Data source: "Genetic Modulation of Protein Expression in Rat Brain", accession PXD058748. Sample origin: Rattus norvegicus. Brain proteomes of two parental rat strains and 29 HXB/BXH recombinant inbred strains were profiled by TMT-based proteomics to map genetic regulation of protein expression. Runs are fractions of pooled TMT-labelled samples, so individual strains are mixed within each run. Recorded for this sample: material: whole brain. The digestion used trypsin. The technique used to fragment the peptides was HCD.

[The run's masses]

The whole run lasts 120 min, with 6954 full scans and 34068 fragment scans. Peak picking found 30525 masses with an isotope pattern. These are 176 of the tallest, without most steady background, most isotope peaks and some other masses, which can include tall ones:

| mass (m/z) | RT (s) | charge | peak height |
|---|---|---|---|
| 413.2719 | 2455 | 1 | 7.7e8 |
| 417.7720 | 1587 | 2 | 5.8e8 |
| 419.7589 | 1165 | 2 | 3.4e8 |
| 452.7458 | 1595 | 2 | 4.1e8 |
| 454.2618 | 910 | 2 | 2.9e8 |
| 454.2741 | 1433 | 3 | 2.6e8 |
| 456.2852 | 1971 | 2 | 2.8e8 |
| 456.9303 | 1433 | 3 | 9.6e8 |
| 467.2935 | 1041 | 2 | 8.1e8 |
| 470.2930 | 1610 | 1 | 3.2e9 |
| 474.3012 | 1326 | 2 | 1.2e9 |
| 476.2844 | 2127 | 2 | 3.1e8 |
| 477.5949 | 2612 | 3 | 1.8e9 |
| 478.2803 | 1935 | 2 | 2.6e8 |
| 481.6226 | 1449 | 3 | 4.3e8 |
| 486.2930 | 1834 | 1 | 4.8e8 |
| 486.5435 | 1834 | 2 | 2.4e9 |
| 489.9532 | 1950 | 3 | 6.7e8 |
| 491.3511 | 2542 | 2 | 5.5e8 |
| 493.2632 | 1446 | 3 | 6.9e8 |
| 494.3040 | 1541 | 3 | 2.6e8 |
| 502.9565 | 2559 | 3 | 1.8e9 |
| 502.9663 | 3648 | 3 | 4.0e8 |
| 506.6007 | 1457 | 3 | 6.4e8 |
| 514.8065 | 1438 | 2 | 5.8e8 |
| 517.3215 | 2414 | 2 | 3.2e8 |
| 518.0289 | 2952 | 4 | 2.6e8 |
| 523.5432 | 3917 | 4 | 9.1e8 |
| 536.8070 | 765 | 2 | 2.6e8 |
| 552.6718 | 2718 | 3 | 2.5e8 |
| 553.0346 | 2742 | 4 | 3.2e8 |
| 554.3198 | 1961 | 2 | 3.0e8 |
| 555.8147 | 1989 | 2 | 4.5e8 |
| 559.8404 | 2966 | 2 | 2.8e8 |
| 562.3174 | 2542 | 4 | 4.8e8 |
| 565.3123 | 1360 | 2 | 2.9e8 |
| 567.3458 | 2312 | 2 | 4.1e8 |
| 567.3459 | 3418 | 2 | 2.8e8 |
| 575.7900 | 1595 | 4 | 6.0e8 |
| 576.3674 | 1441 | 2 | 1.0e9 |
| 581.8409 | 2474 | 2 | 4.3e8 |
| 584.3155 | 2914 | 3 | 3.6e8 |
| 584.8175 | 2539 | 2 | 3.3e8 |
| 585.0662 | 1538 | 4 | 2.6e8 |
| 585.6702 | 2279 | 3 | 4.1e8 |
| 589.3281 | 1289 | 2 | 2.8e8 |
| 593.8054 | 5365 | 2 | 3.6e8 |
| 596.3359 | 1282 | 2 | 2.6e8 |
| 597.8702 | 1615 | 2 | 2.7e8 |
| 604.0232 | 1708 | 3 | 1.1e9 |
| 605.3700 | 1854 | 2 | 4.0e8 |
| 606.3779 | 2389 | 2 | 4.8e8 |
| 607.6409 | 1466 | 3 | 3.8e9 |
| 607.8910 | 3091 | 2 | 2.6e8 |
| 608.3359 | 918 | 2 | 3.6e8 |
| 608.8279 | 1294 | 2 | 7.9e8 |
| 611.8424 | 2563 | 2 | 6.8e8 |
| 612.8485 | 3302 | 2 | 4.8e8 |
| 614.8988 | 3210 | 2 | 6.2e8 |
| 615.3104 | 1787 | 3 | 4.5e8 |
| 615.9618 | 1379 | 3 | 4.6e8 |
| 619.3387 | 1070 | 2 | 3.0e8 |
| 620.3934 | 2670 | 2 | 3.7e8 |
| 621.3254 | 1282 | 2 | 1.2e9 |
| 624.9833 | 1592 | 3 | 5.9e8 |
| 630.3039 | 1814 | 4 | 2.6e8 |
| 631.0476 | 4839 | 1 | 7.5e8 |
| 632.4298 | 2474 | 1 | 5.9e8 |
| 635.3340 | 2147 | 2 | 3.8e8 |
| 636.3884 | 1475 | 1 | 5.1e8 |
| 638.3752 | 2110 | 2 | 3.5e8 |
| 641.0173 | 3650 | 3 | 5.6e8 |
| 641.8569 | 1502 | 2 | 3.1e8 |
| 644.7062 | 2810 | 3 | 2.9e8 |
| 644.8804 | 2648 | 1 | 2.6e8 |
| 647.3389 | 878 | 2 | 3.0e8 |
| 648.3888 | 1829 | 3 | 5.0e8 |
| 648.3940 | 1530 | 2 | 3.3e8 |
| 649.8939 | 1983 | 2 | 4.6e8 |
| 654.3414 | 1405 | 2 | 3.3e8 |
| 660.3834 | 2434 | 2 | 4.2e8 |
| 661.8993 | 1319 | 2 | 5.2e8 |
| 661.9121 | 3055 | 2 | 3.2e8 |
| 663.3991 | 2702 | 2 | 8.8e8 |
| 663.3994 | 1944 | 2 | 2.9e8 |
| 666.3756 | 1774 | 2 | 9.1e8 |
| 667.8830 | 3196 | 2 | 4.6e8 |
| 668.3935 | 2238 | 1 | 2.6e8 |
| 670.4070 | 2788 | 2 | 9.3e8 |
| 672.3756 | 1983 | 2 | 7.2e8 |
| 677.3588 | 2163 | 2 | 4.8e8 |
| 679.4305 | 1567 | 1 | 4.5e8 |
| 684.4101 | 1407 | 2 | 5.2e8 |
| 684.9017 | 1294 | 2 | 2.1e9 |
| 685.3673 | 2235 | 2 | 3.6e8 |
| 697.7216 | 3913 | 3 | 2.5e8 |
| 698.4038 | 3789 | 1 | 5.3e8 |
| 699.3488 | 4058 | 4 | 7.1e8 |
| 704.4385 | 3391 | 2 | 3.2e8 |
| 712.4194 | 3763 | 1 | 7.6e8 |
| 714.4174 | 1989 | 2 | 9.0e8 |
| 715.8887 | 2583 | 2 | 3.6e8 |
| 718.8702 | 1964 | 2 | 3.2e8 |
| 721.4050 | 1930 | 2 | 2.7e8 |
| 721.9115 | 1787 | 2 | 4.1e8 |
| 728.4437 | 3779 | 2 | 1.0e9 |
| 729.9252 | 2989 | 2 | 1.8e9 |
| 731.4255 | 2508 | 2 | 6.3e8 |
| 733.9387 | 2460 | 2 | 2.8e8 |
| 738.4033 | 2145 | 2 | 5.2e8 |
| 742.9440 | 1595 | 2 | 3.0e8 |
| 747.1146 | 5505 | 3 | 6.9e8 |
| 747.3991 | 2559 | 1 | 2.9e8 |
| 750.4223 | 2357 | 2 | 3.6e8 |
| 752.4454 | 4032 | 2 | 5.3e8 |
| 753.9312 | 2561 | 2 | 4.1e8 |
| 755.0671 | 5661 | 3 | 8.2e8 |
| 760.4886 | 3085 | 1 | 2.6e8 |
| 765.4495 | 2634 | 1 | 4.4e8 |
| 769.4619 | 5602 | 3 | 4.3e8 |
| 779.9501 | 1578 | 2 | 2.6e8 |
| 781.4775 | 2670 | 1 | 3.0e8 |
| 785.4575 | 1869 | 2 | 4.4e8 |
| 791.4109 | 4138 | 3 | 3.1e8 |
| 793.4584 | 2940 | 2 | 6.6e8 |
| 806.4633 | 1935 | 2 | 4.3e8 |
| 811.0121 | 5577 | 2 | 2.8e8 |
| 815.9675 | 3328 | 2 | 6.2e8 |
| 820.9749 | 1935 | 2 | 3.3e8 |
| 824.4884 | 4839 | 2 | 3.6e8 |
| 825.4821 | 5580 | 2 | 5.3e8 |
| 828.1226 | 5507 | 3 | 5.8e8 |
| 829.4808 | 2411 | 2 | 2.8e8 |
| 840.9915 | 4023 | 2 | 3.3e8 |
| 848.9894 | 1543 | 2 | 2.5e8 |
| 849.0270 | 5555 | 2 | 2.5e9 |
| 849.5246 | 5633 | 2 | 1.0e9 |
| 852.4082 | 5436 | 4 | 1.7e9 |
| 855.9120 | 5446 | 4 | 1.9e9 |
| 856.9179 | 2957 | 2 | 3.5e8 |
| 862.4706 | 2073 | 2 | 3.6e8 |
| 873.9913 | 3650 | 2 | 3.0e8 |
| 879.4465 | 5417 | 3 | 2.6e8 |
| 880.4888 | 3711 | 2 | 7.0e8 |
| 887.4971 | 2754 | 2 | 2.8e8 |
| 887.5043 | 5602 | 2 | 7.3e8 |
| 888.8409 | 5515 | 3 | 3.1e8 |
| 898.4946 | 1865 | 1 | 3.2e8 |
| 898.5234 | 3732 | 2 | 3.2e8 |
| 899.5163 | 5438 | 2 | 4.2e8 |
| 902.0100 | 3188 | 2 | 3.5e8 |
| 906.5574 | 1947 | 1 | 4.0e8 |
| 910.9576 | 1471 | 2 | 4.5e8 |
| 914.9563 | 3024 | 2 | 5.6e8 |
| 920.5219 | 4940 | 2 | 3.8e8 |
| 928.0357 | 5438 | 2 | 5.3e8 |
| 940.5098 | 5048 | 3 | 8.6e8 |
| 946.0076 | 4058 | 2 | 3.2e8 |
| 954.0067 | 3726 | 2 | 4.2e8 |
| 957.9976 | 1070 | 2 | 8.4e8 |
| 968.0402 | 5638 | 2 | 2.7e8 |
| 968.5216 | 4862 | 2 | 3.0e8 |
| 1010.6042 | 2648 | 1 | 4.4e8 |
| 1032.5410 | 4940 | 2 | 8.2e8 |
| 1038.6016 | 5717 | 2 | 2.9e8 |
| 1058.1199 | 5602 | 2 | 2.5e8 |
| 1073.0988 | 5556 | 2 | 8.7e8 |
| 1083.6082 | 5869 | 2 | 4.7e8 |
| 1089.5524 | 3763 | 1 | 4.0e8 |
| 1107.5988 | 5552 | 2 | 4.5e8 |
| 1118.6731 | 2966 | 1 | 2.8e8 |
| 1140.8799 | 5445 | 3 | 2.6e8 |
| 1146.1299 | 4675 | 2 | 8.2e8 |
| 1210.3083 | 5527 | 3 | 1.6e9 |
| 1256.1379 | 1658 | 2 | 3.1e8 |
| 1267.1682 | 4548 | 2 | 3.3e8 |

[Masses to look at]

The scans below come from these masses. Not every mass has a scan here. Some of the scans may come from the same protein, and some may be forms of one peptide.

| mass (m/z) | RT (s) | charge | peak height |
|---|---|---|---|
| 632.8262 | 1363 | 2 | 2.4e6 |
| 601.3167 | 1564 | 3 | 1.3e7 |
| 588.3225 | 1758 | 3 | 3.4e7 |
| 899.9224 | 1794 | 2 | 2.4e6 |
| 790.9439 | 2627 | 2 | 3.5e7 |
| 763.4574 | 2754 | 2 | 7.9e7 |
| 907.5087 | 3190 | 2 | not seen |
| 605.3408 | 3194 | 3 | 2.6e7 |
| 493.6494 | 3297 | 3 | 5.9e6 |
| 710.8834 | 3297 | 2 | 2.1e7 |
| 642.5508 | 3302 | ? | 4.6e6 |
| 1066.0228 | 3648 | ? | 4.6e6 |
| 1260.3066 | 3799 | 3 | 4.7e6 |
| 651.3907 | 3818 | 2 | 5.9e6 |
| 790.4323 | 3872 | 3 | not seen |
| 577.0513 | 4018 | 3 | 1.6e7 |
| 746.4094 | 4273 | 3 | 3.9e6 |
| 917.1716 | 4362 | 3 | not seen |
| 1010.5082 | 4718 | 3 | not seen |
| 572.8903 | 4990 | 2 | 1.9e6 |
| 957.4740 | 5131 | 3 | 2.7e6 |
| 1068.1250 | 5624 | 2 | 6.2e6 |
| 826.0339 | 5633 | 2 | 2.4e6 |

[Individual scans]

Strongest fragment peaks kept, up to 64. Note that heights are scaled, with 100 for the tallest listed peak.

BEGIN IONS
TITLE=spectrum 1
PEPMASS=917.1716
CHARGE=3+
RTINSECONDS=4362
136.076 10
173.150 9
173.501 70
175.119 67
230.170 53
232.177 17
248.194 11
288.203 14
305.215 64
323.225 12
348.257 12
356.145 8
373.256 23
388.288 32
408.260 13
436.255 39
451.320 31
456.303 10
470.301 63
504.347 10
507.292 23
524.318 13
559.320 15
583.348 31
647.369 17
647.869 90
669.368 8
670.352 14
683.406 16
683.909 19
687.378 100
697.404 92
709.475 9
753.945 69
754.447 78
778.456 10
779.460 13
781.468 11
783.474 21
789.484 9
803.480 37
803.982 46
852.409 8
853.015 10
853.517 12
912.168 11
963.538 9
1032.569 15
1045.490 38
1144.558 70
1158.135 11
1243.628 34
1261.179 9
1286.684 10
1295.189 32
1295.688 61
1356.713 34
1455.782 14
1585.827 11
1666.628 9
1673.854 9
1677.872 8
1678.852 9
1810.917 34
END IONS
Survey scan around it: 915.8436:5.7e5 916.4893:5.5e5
First choice: (+304.21)-MAK(+304.21)PEEVLVVENDQGEVVR (0.99)
Explained peaks:
  175.119 y1
  305.215 whole tag
  356.145 int PEE
  373.256 y3
  408.260 a1
  436.255 b1
  470.301 b3++
  504.347 int AK(+304.21)
  507.292 b2
  559.320 y5
  583.348 b5++
  647.869 b6++
  669.368 y6-H2O
  670.352 y6-NH3
  687.378 y6
  697.404 b7++
  753.945 b8++
  754.447 b8++ isotope
  803.480 b9++
  803.982 b9++ isotope
  853.015 b10++
  853.517 b10++ isotope
  1045.490 y9
  1144.558 y10
  1243.628 y11
  1356.713 y12
  1455.782 y13
  1810.917 y16

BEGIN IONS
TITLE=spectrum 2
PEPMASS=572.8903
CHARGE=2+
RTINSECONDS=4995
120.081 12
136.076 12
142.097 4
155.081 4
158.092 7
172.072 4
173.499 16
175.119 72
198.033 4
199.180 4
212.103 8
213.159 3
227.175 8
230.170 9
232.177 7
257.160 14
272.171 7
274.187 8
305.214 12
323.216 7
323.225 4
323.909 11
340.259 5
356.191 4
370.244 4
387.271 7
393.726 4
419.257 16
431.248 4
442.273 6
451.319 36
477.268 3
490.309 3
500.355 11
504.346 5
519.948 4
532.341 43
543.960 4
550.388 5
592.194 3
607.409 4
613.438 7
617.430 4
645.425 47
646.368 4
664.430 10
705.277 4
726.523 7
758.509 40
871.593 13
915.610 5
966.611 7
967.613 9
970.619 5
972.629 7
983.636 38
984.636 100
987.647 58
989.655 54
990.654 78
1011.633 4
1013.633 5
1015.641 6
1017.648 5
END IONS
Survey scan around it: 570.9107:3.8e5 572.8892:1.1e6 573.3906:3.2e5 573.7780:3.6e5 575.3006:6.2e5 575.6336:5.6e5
First choice: (+304.21)-NLILLVR (0.98)
Explained peaks:
  158.092 y1-NH3
  175.119 y1
  257.160 y2-NH3
  274.187 y2
  305.214 whole tag
  340.259 int LIL
  370.244 y3-NH3
  387.271 y3
  419.257 b1
  500.355 y4
  504.346 a2
  532.341 b2
  613.438 y5
  617.430 a3
  645.425 b3
  726.523 y6
  758.509 b4
  871.593 b5

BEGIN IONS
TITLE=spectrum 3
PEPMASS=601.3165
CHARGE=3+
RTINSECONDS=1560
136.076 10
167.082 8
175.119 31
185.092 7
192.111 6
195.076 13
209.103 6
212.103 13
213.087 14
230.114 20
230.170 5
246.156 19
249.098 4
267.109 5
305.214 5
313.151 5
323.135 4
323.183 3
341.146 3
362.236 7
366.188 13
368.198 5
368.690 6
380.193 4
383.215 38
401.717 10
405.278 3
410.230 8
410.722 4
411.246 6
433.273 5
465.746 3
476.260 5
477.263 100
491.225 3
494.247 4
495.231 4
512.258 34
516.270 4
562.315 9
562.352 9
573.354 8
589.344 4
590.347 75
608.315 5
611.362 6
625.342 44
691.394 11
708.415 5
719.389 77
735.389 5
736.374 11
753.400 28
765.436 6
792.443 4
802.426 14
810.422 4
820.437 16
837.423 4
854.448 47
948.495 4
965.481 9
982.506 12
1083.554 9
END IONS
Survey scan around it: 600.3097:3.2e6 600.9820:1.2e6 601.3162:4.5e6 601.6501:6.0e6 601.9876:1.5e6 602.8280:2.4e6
First choice: (+304.21)-GDLETQTQLEHAR (0.99)
Explained peaks:
  175.119 y1
  192.111 y3++
  209.103 int HA
  212.103 int TQ-H2O
  230.114 int TQ
  246.156 y2
  249.098 int EH-H2O
  267.109 int EH
  305.214 whole tag
  362.236 b1
  366.188 y3-NH3
  368.198 y6-H2O++
  368.690 y6-NH3++
  380.193 int LEH
  383.215 y3
  477.263 b2
  494.247 y4-H2O
  495.231 y4-NH3
  512.258 y4
  562.352 a3
  590.347 b3
  608.315 y5-NH3
  625.342 y5
  691.394 a4
  719.389 b4
  735.389 y6-H2O
  736.374 y6-NH3
  753.400 y6
  792.443 a5
  802.426 b5-H2O
  820.437 b5
  837.423 y7-NH3
  854.448 y7
  948.495 b6
  965.481 y8-NH3
  982.506 y8
  1083.554 y9

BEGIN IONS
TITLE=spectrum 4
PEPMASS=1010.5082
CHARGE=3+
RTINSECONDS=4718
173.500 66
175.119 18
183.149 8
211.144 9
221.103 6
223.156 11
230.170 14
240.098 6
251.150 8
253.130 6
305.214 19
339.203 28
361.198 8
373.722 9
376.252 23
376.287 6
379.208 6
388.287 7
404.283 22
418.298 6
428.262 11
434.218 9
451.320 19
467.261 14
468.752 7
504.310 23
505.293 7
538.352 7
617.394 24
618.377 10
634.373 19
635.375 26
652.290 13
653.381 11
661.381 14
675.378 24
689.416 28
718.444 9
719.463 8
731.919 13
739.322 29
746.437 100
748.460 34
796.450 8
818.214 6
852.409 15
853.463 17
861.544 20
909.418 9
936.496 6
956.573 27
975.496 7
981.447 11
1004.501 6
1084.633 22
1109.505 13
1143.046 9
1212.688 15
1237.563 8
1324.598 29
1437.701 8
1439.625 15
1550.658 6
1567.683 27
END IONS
First choice: (+304.21)-AQLEPLQQHLQDSQQEISSMQMR (0.99)
Explained peaks:
  175.119 y1
  183.149 int PL-CO
  211.144 int PL
  223.156 int HL-CO
  251.150 int HL
  305.214 whole tag
  339.203 int PLQ
  376.252 b1
  379.208 int QHL
  434.218 y3
  467.261 int PLQQ
  504.310 b2
  617.394 b3
  652.290 y5
  675.378 b9++
  718.444 a4
  731.919 b10++
  739.322 y6
  746.437 b4
  852.409 y7
  853.463 b12++
  909.418 y15++
  956.573 b6
  981.447 y8
  1004.501 precursor-H2O+++
  1084.633 b7
  1109.505 y9
  1212.688 b8
  1237.563 y10
  1324.598 y11
  1439.625 y12
  1550.658 y13-NH3
  1567.683 y13

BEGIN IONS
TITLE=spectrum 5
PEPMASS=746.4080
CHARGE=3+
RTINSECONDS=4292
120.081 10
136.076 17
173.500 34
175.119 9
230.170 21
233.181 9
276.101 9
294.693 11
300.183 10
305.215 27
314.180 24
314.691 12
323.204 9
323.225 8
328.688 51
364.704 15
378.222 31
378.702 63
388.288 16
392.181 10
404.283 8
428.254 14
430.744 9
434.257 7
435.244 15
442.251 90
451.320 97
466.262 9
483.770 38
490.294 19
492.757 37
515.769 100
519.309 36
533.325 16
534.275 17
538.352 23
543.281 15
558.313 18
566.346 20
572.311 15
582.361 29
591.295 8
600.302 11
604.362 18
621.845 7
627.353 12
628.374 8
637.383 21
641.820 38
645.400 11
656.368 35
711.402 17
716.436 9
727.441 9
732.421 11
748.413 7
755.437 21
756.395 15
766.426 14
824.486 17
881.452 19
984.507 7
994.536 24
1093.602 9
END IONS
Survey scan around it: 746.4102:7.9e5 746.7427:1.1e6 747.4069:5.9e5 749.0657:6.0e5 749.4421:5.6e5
First choice: (+304.21)-ANHEIDTNTLLEMK(+304.21) (0.99)
Explained peaks:
  305.215 whole tag
  314.180 b3++
  378.702 b4++
  435.244 b5++
  451.320 y1
  490.294 b2
  492.757 b6++
  534.275 b7-H2O++
  543.281 b7++
  582.361 y2
  591.295 b8-H2O++
  600.302 b8++
  627.353 b3
  641.820 b9-H2O++
  711.402 y3
  756.395 b4
  824.486 y4
  984.507 b6
Probable co-eluting peptide: (+304.21)-VDHVQM(+15.99)IVLDEADK(+304.21), 3+, precursor 746.08. Ions: b2 519.309, y2 566.346, y3 637.383, b3 656.368, b4 755.437, y4 766.426, y5 881.452, y6 994.536, y7 1093.602

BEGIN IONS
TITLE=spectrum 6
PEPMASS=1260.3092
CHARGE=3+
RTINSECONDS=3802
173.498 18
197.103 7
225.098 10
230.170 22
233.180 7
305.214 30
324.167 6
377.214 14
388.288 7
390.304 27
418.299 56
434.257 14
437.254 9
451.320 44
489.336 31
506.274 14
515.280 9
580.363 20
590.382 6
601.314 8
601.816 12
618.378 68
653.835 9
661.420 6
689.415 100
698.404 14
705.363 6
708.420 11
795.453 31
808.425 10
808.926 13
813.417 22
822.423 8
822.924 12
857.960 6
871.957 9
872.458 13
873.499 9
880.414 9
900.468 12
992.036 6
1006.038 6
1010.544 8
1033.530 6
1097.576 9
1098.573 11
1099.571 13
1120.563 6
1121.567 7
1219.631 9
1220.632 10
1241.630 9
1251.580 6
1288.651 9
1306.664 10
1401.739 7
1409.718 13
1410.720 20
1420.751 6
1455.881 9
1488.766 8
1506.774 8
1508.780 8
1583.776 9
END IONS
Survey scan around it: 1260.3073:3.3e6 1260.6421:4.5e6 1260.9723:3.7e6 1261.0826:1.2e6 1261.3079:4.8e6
First choice: (+304.21)-LAEAPSC(+57.02)SVSISHVGPIADSSPAGSSSQSQEK(+304.21) (0.99)
Explained peaks:
  197.103 int SH-CO
  225.098 int SH
  305.214 whole tag
  324.167 int SHV
  390.304 a1
  418.299 b1
  437.254 int ISHV
  451.320 y1
  489.336 b2
  580.363 y2
  590.382 a3
  618.378 b3
  661.420 a4
  689.415 b4
  705.363 y11++
  708.420 y3
  795.453 y4
  813.417 b13-H2O++
  822.423 b13++
  822.924 b13++ isotope
  871.957 b14++
  872.458 b14++ isotope
  873.499 b6
  900.468 b15++
  1010.544 y6
  1033.530 b7
  1097.576 y7
  1098.573 b19++
  1120.563 b8
  1121.567 b8 isotope
  1219.631 b9
  1220.632 b9 isotope
  1241.630 y9
  1288.651 b10-H2O
  1306.664 b10
  1401.739 b11-H2O
  1409.718 y11
  1410.720 y11 isotope
  1488.766 b12-H2O
  1506.774 b12
  1583.776 y13

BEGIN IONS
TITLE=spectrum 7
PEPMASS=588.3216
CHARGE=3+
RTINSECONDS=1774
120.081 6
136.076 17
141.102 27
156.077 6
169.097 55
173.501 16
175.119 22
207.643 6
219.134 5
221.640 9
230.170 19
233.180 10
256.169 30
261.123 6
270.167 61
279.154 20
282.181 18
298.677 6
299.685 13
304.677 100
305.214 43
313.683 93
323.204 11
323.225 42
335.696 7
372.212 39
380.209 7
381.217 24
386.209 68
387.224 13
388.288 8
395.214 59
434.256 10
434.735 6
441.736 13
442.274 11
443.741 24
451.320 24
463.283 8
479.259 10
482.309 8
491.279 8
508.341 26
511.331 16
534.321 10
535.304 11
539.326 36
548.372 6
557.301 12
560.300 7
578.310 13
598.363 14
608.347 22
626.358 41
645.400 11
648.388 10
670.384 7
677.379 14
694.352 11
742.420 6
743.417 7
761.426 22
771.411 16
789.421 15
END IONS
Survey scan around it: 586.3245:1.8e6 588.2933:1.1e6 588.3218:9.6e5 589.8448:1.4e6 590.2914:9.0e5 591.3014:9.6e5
First choice: (+304.21)-HDLETAM(+15.99)HGK(+304.21) (0.85)
Explained peaks:
  221.640 b1++
  279.154 b2++
  305.214 whole tag
  323.204 y3++
  335.696 b3++
  441.736 b5-H2O++
  442.274 b1
  451.320 y1
  508.341 y2
  557.301 b2
  645.400 y3
  670.384 b3

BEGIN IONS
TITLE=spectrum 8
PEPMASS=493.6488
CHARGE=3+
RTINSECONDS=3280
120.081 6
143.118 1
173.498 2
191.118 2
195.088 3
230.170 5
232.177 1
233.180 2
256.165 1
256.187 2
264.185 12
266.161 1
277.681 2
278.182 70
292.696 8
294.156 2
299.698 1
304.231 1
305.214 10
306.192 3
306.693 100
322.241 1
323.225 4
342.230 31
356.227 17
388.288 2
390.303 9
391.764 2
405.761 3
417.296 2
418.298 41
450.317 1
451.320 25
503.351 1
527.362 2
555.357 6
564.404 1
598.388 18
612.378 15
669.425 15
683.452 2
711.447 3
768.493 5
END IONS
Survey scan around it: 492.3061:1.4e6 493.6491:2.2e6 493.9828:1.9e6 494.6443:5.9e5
First choice: (+304.21)-IHGVVAFK(+304.21) (0.99)
Explained peaks:
  120.081 immonium F
  195.088 int HG
  256.165 int GVV
  278.182 b2++
  294.156 int HGV
  299.698 y2++
  305.214 whole tag
  306.693 b3++
  356.227 b4++
  390.303 a1
  405.761 b5++
  418.298 b1
  451.320 y1
  527.362 a2
  555.357 b2
  598.388 y2
  612.378 b3
  669.425 y3
  683.452 a4
  711.447 b4
  768.493 y4

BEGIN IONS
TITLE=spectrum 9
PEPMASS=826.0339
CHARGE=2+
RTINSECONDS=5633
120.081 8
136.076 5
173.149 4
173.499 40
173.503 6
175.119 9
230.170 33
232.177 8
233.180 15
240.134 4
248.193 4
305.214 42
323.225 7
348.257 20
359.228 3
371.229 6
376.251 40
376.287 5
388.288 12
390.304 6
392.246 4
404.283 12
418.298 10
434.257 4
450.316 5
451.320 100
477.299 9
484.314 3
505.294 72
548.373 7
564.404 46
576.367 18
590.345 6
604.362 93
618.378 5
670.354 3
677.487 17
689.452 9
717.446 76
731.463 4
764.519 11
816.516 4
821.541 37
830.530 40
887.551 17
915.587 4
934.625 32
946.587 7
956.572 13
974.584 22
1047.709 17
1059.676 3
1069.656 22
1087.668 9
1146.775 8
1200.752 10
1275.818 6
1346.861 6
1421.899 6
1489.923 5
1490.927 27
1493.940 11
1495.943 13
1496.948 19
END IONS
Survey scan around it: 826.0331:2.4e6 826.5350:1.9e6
First choice: (+304.21)-AEVILGSIIK(+304.21) (0.99)
Explained peaks:
  305.214 whole tag
  348.257 a1
  371.229 int ILGS
  376.251 b1
  451.320 y1
  477.299 a2
  505.294 b2
  564.404 y2
  576.367 a3
  604.362 b3
  677.487 y3
  689.452 a4
  717.446 b4
  764.519 y4
  821.541 y5
  830.530 b5
  887.551 b6
  934.625 y6
  946.587 a7
  956.572 b7-H2O
  974.584 b7
  1047.709 y7
  1059.676 a8
  1069.656 b8-H2O
  1087.668 b8
  1146.775 y8
  1200.752 b9
  1275.818 y9

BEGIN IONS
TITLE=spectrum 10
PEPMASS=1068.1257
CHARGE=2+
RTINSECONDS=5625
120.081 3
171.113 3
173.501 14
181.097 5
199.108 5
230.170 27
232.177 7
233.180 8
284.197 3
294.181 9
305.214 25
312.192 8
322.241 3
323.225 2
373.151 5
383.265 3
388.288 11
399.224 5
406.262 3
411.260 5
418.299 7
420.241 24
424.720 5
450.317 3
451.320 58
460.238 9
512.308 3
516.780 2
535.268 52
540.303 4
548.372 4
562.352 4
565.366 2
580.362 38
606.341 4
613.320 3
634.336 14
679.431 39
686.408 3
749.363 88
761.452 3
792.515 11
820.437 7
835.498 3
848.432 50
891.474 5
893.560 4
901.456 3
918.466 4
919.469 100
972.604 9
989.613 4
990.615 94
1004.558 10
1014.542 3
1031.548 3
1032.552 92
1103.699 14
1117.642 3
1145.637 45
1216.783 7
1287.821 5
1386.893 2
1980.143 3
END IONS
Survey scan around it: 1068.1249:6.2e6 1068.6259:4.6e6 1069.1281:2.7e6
First choice: (+304.21)-DDVDVALLPTIVEK(+304.21) (0.99)
Explained peaks:
  171.113 int VA
  181.097 int PT-H2O
  199.108 int PT
  284.197 int VAL
  294.181 int LPT-H2O
  305.214 whole tag
  312.192 int LPT
  399.224 int DVAL
  411.260 int PTIV
  420.241 b1
  451.320 y1
  535.268 b2
  540.303 int PTIVE
  562.352 y2-H2O
  580.362 y2
  606.341 a3
  634.336 b3
  679.431 y3
  749.363 b4
  792.515 y4
  820.437 a5
  848.432 b5
  891.474 a6
  893.560 y5
  901.456 b6-H2O
  919.469 b6
  972.604 y6-H2O
  990.615 y6
  1004.558 a7
  1014.542 b7-H2O
  1032.552 b7
  1103.699 y7
  1117.642 a8
  1145.637 b8
  1216.783 y8
  1287.821 y9
  1386.893 y10

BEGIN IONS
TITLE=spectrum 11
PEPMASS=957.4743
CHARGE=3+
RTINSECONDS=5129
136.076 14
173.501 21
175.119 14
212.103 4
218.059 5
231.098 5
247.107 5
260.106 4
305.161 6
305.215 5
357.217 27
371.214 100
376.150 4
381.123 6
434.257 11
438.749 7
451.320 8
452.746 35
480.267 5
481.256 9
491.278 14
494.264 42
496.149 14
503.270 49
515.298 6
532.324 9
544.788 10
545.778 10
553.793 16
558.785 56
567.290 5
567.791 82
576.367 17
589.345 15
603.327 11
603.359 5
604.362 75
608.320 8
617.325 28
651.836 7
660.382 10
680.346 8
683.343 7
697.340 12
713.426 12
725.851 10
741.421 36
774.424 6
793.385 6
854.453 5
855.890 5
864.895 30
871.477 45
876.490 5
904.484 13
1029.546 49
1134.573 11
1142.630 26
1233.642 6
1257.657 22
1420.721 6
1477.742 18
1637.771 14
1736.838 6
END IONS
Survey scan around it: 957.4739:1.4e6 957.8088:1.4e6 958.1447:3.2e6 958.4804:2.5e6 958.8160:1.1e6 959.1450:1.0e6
First choice: (+304.21)-EGLHYTEVC(+57.02)GYDIASPNAGPLFR (0.99)
Explained peaks:
  136.076 immonium Y
  175.119 y1
  212.103 int PN
  218.059 int C(+57.02)G
  231.098 int TE
  260.106 int VC(+57.02)
  305.161 y2-NH3
  305.215 whole tag
  371.214 b4++
  381.123 int C(+57.02)GY
  434.257 b1
  452.746 b5++
  491.278 b2
  494.264 b6-H2O++
  496.149 int C(+57.02)GYD
  503.270 b6++
  515.298 y4-NH3
  532.324 y4
  558.785 b7-H2O++
  567.791 b7++
  576.367 a3
  589.345 y5
  604.362 b3
  608.320 b8-H2O++
  617.325 b8++
  660.382 y6
  697.340 b9++
  713.426 a4
  725.851 b10++
  741.421 b4
  774.424 y7
  854.453 y8-NH3
  855.890 b12-H2O++
  864.895 b12++
  871.477 y8
  876.490 a5
  904.484 b5
  1029.546 y10
  1134.573 b7
  1142.630 y11
  1233.642 b8
  1257.657 y12
  1420.721 y13
  1477.742 y14
  1637.771 y15
  1736.838 y16

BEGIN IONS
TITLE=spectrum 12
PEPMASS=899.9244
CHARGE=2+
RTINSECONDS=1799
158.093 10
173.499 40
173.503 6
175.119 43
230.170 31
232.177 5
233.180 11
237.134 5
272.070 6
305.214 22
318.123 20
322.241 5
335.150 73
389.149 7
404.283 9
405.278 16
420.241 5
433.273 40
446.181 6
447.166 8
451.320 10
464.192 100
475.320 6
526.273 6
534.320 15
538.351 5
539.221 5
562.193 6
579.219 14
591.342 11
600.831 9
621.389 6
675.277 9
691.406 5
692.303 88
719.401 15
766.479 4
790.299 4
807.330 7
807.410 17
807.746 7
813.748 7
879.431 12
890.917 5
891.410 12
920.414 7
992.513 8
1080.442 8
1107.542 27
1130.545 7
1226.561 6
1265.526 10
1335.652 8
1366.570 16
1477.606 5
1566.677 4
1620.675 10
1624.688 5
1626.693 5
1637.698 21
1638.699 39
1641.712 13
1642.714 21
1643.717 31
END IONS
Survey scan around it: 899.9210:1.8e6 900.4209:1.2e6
First choice: (+304.21)-QTGQC(+57.02)LDIDEC(+57.02)R (0.99)
Explained peaks:
  158.093 y1-NH3
  175.119 y1
  305.214 whole tag
  318.123 y2-NH3
  335.150 y2
  389.149 int C(+57.02)LD
  405.278 a1
  433.273 b1
  446.181 y3-H2O
  447.166 y3-NH3
  464.192 y3
  534.320 b2
  562.193 y4-NH3
  579.219 y4
  591.342 b3
  675.277 y5-NH3
  691.406 a4
  692.303 y5
  719.401 b4
  790.299 y6-NH3
  807.330 y6
  879.431 b5
  890.917 precursor-H2O++
  891.410 precursor-NH3++
  920.414 y7
  992.513 b6
  1080.442 y8
  1107.542 b7
  1265.526 y10
  1335.652 b9
  1366.570 y11

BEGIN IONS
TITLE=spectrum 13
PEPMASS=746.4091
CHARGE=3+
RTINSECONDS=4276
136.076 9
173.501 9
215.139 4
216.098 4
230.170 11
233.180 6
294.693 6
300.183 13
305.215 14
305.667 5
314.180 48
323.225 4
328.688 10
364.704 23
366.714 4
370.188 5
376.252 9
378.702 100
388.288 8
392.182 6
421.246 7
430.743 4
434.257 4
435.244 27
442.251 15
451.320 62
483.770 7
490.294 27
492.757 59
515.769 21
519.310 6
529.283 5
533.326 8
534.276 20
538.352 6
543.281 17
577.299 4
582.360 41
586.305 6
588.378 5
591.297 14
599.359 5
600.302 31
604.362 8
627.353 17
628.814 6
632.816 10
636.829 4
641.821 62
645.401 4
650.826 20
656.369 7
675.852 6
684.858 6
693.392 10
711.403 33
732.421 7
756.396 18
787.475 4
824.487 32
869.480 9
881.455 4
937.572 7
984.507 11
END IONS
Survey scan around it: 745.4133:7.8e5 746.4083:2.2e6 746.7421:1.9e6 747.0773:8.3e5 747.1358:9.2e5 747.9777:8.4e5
Same precursor as scan 5 and at about the same time. Recurring here: that scan's b6, b6++, b7++, b8++, y1, y2, y3 and y4.
First choice: (+304.21)-ANHEIDTNTLLEMK(+304.21) (0.99)
Explained peaks:
  215.139 int TL
  216.098 int TN
  305.215 whole tag
  305.667 b3-NH3++
  314.180 b3++
  370.188 b4-NH3++
  376.252 b1
  378.702 b4++
  435.244 b5++
  451.320 y1
  490.294 b2
  492.757 b6++
  534.276 b7-H2O++
  543.281 b7++
  582.360 y2
  591.297 b8-H2O++
  599.359 a3
  600.302 b8++
  627.353 b3
  641.821 b9-H2O++
  650.826 b9++
  693.392 y3-H2O
  711.403 y3
  756.396 b4
  824.487 y4
  869.480 b5
  937.572 y5
  984.507 b6

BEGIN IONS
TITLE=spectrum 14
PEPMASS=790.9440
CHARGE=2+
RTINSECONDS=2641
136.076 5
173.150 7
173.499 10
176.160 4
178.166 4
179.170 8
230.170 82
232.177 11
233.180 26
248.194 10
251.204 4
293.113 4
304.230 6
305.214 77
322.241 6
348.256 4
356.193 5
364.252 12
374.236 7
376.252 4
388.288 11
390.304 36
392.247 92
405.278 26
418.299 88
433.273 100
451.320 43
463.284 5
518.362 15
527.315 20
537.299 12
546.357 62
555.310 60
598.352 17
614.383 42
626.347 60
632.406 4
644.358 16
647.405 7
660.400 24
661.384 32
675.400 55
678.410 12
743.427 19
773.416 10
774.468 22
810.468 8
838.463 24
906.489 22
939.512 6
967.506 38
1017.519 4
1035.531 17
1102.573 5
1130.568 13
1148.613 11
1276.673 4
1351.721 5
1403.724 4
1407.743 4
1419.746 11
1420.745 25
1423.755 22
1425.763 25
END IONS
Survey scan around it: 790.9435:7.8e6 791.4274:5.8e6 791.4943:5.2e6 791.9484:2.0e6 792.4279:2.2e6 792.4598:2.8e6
First choice: (+304.21)-QIEYEYK(+304.21) (0.99)
Explained peaks:
  136.076 immonium Y
  305.214 whole tag
  405.278 a1
  433.273 b1
  451.320 y1
  518.362 a2
  546.357 b2
  614.383 y2
  647.405 a3
  675.400 b3
  743.427 y3
  810.468 a4
  838.463 b4
  906.489 y4
  939.512 a5
  967.506 b5
  1017.519 y5-H2O
  1035.531 y5
  1102.573 a6
  1130.568 b6
  1148.613 y6

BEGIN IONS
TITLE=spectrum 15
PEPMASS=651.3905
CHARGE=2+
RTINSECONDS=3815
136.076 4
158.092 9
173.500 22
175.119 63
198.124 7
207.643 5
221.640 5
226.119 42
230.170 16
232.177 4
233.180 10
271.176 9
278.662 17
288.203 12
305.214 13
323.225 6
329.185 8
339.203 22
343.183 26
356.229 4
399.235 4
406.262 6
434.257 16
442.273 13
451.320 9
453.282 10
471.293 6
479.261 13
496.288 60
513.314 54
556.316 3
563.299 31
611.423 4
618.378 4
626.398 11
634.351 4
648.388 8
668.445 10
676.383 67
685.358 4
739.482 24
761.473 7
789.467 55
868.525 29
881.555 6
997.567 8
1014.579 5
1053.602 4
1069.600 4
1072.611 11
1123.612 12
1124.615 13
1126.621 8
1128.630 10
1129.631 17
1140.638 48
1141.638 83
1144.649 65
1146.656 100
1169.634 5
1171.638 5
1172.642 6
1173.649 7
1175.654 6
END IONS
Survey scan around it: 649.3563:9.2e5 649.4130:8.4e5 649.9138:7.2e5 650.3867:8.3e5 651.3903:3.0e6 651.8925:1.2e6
First choice: (+304.21)-EELIPQLR (0.99)
Explained peaks:
  158.092 y1-NH3
  175.119 y1
  271.176 y2-NH3
  288.203 y2
  305.214 whole tag
  339.203 int IPQ
  399.235 y3-NH3
  406.262 a1
  434.257 b1
  496.288 y4-NH3
  513.314 y4
  563.299 b2
  626.398 y5
  648.388 a3
  676.383 b3
  739.482 y6
  761.473 a4
  789.467 b4
  868.525 y7
  1014.579 b6

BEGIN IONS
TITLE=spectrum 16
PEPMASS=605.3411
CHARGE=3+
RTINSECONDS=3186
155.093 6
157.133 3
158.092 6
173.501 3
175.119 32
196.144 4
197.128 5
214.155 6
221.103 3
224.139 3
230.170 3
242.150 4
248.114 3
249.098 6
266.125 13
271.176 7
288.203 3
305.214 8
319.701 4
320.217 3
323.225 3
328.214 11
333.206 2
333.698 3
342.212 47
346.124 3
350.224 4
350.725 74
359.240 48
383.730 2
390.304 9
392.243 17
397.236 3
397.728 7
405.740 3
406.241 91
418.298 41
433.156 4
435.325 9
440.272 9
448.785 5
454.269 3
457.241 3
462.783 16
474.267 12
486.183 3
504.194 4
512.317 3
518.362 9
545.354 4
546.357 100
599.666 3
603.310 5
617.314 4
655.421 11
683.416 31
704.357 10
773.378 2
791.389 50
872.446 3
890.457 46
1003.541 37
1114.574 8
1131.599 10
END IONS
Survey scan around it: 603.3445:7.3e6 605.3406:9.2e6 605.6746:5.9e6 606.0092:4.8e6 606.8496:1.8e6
First choice: (+304.21)-LQHQLVSTEDALR (0.99)
Explained peaks:
  158.092 y1-NH3
  175.119 y1
  214.155 int QL-CO
  242.150 int QL
  266.125 int QH
  271.176 y2-NH3
  288.203 y2
  305.214 whole tag
  333.206 b3-H2O++
  333.698 b3-NH3++
  342.212 b3++
  346.124 int TED
  359.240 y3
  390.304 a1
  397.236 b4-H2O++
  397.728 b4-NH3++
  406.241 b4++
  418.298 b1
  433.156 int STED
  454.269 b5-NH3++
  457.241 y4-NH3
  462.783 b5++
  474.267 y4
  512.317 b6++
  518.362 a2
  546.357 b2
  599.666 precursor-NH3+++
  603.310 y5
  655.421 a3
  683.416 b3
  704.357 y6
  773.378 y7-H2O
  791.389 y7
  872.446 y8-H2O
  890.457 y8
  1003.541 y9
  1114.574 y10-NH3
  1131.599 y10

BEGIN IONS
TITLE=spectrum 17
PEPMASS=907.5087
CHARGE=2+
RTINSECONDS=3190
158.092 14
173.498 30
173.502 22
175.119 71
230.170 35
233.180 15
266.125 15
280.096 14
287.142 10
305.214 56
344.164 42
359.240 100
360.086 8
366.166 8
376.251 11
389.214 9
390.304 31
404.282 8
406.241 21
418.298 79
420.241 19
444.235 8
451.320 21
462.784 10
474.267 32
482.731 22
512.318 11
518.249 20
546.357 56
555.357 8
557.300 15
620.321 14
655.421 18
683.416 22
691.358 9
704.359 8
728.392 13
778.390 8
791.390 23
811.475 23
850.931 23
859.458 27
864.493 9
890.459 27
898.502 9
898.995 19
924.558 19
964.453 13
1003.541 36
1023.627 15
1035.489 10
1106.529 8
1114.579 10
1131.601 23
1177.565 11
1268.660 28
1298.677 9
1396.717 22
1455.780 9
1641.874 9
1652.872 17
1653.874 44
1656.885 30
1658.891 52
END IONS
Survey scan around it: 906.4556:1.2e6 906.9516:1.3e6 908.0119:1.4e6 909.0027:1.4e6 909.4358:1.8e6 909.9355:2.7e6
The same neutral mass as scan 16, at another charge and at about the same time. Recurring here: that scan's y1, y3, y4, y6, y7, y8, y9 and y10.
First choice: (+304.21)-LQHQLVSTEDALR (0.99)
Explained peaks:
  158.092 y1-NH3
  175.119 y1
  266.125 int QH
  305.214 whole tag
  359.240 y3
  390.304 a1
  418.298 b1
  474.267 y4
  512.318 b6++
  546.357 b2
  557.300 y10-H2O++
  655.421 a3
  683.416 b3
  704.359 y6
  728.392 b10++
  791.390 y7
  811.475 b4
  890.459 y8
  898.502 precursor-H2O++
  898.995 precursor-NH3++
  924.558 b5
  1003.541 y9
  1023.627 b6
  1114.579 y10-NH3
  1131.601 y10
  1268.660 y11
  1396.717 y12
  1455.780 b10

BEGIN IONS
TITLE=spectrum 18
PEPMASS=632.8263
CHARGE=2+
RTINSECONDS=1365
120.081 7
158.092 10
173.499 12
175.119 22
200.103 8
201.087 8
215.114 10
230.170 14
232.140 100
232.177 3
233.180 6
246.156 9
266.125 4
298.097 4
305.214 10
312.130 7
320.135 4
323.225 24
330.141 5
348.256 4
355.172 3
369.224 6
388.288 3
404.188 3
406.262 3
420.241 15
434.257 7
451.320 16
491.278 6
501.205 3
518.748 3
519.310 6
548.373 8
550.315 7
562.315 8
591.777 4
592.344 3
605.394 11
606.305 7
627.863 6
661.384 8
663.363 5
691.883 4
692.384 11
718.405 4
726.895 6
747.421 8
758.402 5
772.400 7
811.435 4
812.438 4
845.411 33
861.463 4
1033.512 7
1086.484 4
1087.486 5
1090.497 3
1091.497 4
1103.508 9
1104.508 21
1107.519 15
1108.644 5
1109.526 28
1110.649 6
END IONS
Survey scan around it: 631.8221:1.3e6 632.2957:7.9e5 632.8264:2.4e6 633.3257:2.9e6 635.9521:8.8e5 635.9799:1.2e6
First choice: (+304.21)-DVDLNGDGR (0.99)
Explained peaks:
  158.092 y1-NH3
  175.119 y1
  215.114 y2-NH3
  232.140 y2
  305.214 whole tag
  330.141 y3-NH3
  404.188 y4
  420.241 b1
  501.205 y5-NH3
  519.310 b2
  747.421 b4
  845.411 y8
  861.463 b5
  1033.512 b7
Probable co-eluting peptide: (+304.21)-EGAVGPK(+304.21), 2+, precursor 633.39. Ions: y1 451.320, b2 491.278, y2 548.373, b3 562.315, y3 605.394, b4 661.384, b5 718.405

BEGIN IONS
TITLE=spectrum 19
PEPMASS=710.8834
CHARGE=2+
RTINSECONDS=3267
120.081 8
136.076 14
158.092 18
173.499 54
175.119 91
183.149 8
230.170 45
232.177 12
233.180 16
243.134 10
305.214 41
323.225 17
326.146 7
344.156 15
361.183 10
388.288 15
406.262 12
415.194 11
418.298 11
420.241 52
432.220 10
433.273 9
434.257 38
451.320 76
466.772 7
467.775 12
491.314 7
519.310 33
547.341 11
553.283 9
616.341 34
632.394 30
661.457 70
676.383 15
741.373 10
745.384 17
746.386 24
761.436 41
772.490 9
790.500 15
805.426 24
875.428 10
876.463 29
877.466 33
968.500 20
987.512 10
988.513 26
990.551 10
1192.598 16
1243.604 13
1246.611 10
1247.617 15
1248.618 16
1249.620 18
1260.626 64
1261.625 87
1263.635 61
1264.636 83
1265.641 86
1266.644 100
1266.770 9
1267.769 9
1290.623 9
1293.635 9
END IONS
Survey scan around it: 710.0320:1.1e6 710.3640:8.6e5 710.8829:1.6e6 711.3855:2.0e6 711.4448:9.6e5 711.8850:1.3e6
First choice: (+304.21)-ELEEALAGER (0.99)
Explained peaks:
  158.092 y1-NH3
  175.119 y1
  305.214 whole tag
  344.156 y3-NH3
  361.183 y3
  406.262 a1
  415.194 y4-NH3
  432.220 y4
  434.257 b1
  547.341 b2
  616.341 y6
  676.383 b3
  745.384 y7
  805.426 b4
  876.463 b5
  877.466 b5 isotope
  987.512 y9

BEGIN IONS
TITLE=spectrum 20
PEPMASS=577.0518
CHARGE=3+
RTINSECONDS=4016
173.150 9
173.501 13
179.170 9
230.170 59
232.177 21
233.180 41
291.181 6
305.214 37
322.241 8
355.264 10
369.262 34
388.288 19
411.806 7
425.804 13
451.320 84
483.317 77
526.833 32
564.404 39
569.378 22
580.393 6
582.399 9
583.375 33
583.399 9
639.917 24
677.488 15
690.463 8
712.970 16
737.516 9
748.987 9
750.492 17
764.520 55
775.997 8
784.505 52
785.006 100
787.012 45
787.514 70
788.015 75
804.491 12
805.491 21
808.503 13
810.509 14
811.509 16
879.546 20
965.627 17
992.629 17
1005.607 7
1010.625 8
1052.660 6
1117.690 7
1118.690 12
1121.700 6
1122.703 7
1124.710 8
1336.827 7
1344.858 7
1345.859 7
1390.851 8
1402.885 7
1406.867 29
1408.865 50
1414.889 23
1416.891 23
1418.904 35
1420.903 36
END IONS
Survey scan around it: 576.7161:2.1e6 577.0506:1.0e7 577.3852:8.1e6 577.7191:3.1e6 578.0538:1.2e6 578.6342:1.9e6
First choice: (+304.21)-K(+304.21)IDSLLK(+304.21) (0.40); (+304.21)-K(+304.21)LDSLLK(+304.21) (0.35); (+304.21)-K(+304.21)LDSLIK(+304.21) (0.20)
Explained peaks, assuming the first:
  305.214 whole tag
  369.262 b1++
  425.804 b2++
  451.320 y1
  483.317 b3++
  526.833 b4++
  564.404 y2
  583.375 b5++
  639.917 b6++
  677.488 y3
  737.516 b1
  764.520 y4
  879.546 y5
  965.627 b3
  992.629 y6
  1052.660 b4

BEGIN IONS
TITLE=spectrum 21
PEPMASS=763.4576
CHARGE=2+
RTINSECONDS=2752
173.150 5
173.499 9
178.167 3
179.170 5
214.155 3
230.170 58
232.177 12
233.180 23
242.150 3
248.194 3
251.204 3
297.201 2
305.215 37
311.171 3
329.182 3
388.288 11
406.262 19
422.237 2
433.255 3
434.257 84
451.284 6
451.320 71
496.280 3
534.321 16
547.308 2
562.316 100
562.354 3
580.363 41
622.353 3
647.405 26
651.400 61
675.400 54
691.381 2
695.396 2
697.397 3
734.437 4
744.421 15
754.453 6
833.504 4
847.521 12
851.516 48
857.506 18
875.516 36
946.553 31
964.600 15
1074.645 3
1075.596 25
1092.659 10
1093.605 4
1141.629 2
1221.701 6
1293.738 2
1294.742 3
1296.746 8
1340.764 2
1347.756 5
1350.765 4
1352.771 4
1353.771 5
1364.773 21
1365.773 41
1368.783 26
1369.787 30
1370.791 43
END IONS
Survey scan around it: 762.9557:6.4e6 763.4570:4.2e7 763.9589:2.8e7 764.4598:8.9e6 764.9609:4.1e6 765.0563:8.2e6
First choice: (+304.21)-EQISLAEK(+304.21) (0.99)
Explained peaks:
  214.155 int QI-CO
  242.150 int QI
  305.215 whole tag
  311.171 int QIS-H2O
  329.182 int QIS
  406.262 a1
  434.257 b1
  451.320 y1
  534.321 a2
  562.316 b2
  562.354 y2-H2O
  580.363 y2
  647.405 a3
  651.400 y3
  675.400 b3
  744.421 b4-H2O
  754.453 precursor-H2O++
  833.504 y5-H2O
  847.521 a5
  851.516 y5
  857.506 b5-H2O
  875.516 b5
  946.553 b6
  964.600 y6
  1074.645 y7-H2O
  1075.596 b7
  1092.659 y7

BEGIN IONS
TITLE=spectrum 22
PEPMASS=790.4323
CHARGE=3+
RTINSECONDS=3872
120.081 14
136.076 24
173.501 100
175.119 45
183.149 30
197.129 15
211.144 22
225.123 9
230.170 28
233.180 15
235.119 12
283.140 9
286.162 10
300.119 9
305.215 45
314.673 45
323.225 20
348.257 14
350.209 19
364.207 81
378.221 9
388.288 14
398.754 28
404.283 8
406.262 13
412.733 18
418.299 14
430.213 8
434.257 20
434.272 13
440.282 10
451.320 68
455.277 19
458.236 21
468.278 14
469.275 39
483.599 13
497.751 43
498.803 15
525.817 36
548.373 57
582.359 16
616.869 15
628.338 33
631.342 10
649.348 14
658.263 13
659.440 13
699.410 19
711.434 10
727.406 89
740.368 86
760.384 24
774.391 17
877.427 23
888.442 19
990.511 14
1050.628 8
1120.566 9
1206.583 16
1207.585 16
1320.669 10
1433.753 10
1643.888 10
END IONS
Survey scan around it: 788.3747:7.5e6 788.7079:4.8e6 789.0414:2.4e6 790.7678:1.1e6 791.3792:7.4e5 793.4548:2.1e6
First choice: (+304.21)-EHGVPILISEIHPGQPADR (0.99)
Explained peaks:
  175.119 y1
  183.149 int PI-CO
  197.129 int VP
  211.144 int PI
  235.119 int HP
  283.140 int PGQ
  286.162 b2++
  305.215 whole tag
  314.673 b3++
  364.207 b4++
  406.262 a1
  412.733 b5++
  430.213 y8-H2O++
  434.257 b1
  458.236 y4
  469.275 b6++
  525.817 b7++
  582.359 b8++
  616.869 b9-H2O++
  628.338 b3
  699.410 a4
  727.406 b4
  740.368 y7
  877.427 y8
  990.511 y9
  1050.628 b7
  1206.583 y11
  1207.585 y11 isotope

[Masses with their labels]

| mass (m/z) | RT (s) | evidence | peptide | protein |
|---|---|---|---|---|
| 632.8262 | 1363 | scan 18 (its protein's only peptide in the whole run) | (+304.21)-DVDLNGDGR | Cabp1 (rests on one peptide) |
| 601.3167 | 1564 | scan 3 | (+304.21)-GDLETQTQLEHAR | Clip2 |
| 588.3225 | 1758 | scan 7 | (+304.21)-HDLETAM(+15.99)HGK(+304.21) | Clip2 |
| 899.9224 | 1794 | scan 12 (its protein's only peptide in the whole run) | (+304.21)-QTGQC(+57.02)LDIDEC(+57.02)R | Fbln5 (rests on one peptide) |
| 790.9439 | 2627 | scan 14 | (+304.21)-QIEYEYK(+304.21) | RCG46767, isoform CRA_b (A6IX68) |
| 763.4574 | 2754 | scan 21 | (+304.21)-EQISLAEK(+304.21) | Clip2 |
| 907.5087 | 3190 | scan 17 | (+304.21)-LQHQLVSTEDALR | a variant or close relative of Clip2 |
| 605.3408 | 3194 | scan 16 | (+304.21)-LQHQLVSTEDALR | a variant or close relative of Clip2 |
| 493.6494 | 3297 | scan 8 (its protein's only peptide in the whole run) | (+304.21)-IHGVVAFK(+304.21) | Nrxn1 (rests on one peptide) |
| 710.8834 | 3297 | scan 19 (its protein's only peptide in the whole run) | (+304.21)-ELEEALAGER | Lmnb2 (rests on one peptide) |
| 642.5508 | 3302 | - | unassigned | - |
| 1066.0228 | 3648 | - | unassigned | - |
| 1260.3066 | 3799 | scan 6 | (+304.21)-LAEAPSC(+57.02)SVSISHVGPIADSSPAGSSSQSQEK(+304.21) | Phf24 |
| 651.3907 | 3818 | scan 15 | (+304.21)-EELIPQLR | Usp47 |
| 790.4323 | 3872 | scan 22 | (+304.21)-EHGVPILISEIHPGQPADR | Gopc |
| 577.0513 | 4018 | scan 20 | (+304.21)-K(+304.21)IDSLLK(+304.21) (I or L uncertain) | Clip2 |
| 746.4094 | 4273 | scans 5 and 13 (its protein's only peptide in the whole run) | (+304.21)-ANHEIDTNTLLEMK(+304.21) | Dzank1 (rests on one peptide) |
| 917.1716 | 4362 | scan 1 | (+304.21)-MAK(+304.21)PEEVLVVENDQGEVVR | Xpo1 |
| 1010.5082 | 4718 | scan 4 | (+304.21)-AQLEPLQQHLQDSQQEISSMQMR | Eps15 |
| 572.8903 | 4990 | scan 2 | (+304.21)-NLILLVR | Mrpl46 |
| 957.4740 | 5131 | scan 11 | (+304.21)-EGLHYTEVC(+57.02)GYDIASPNAGPLFR | Tpp2 |
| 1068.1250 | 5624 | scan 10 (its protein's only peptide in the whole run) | (+304.21)-DDVDVALLPTIVEK(+304.21) | Paxbp1 (rests on one peptide) |
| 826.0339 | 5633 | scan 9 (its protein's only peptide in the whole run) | (+304.21)-AEVILGSIIK(+304.21) | Kcnab1 (rests on one peptide) |

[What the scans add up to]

- Scans 3, 7, 16, 17, 20 and 21: 5 peptides of CAP-Gly domain-containing linker protein 2 (Clip2, O55156) or of its close relatives.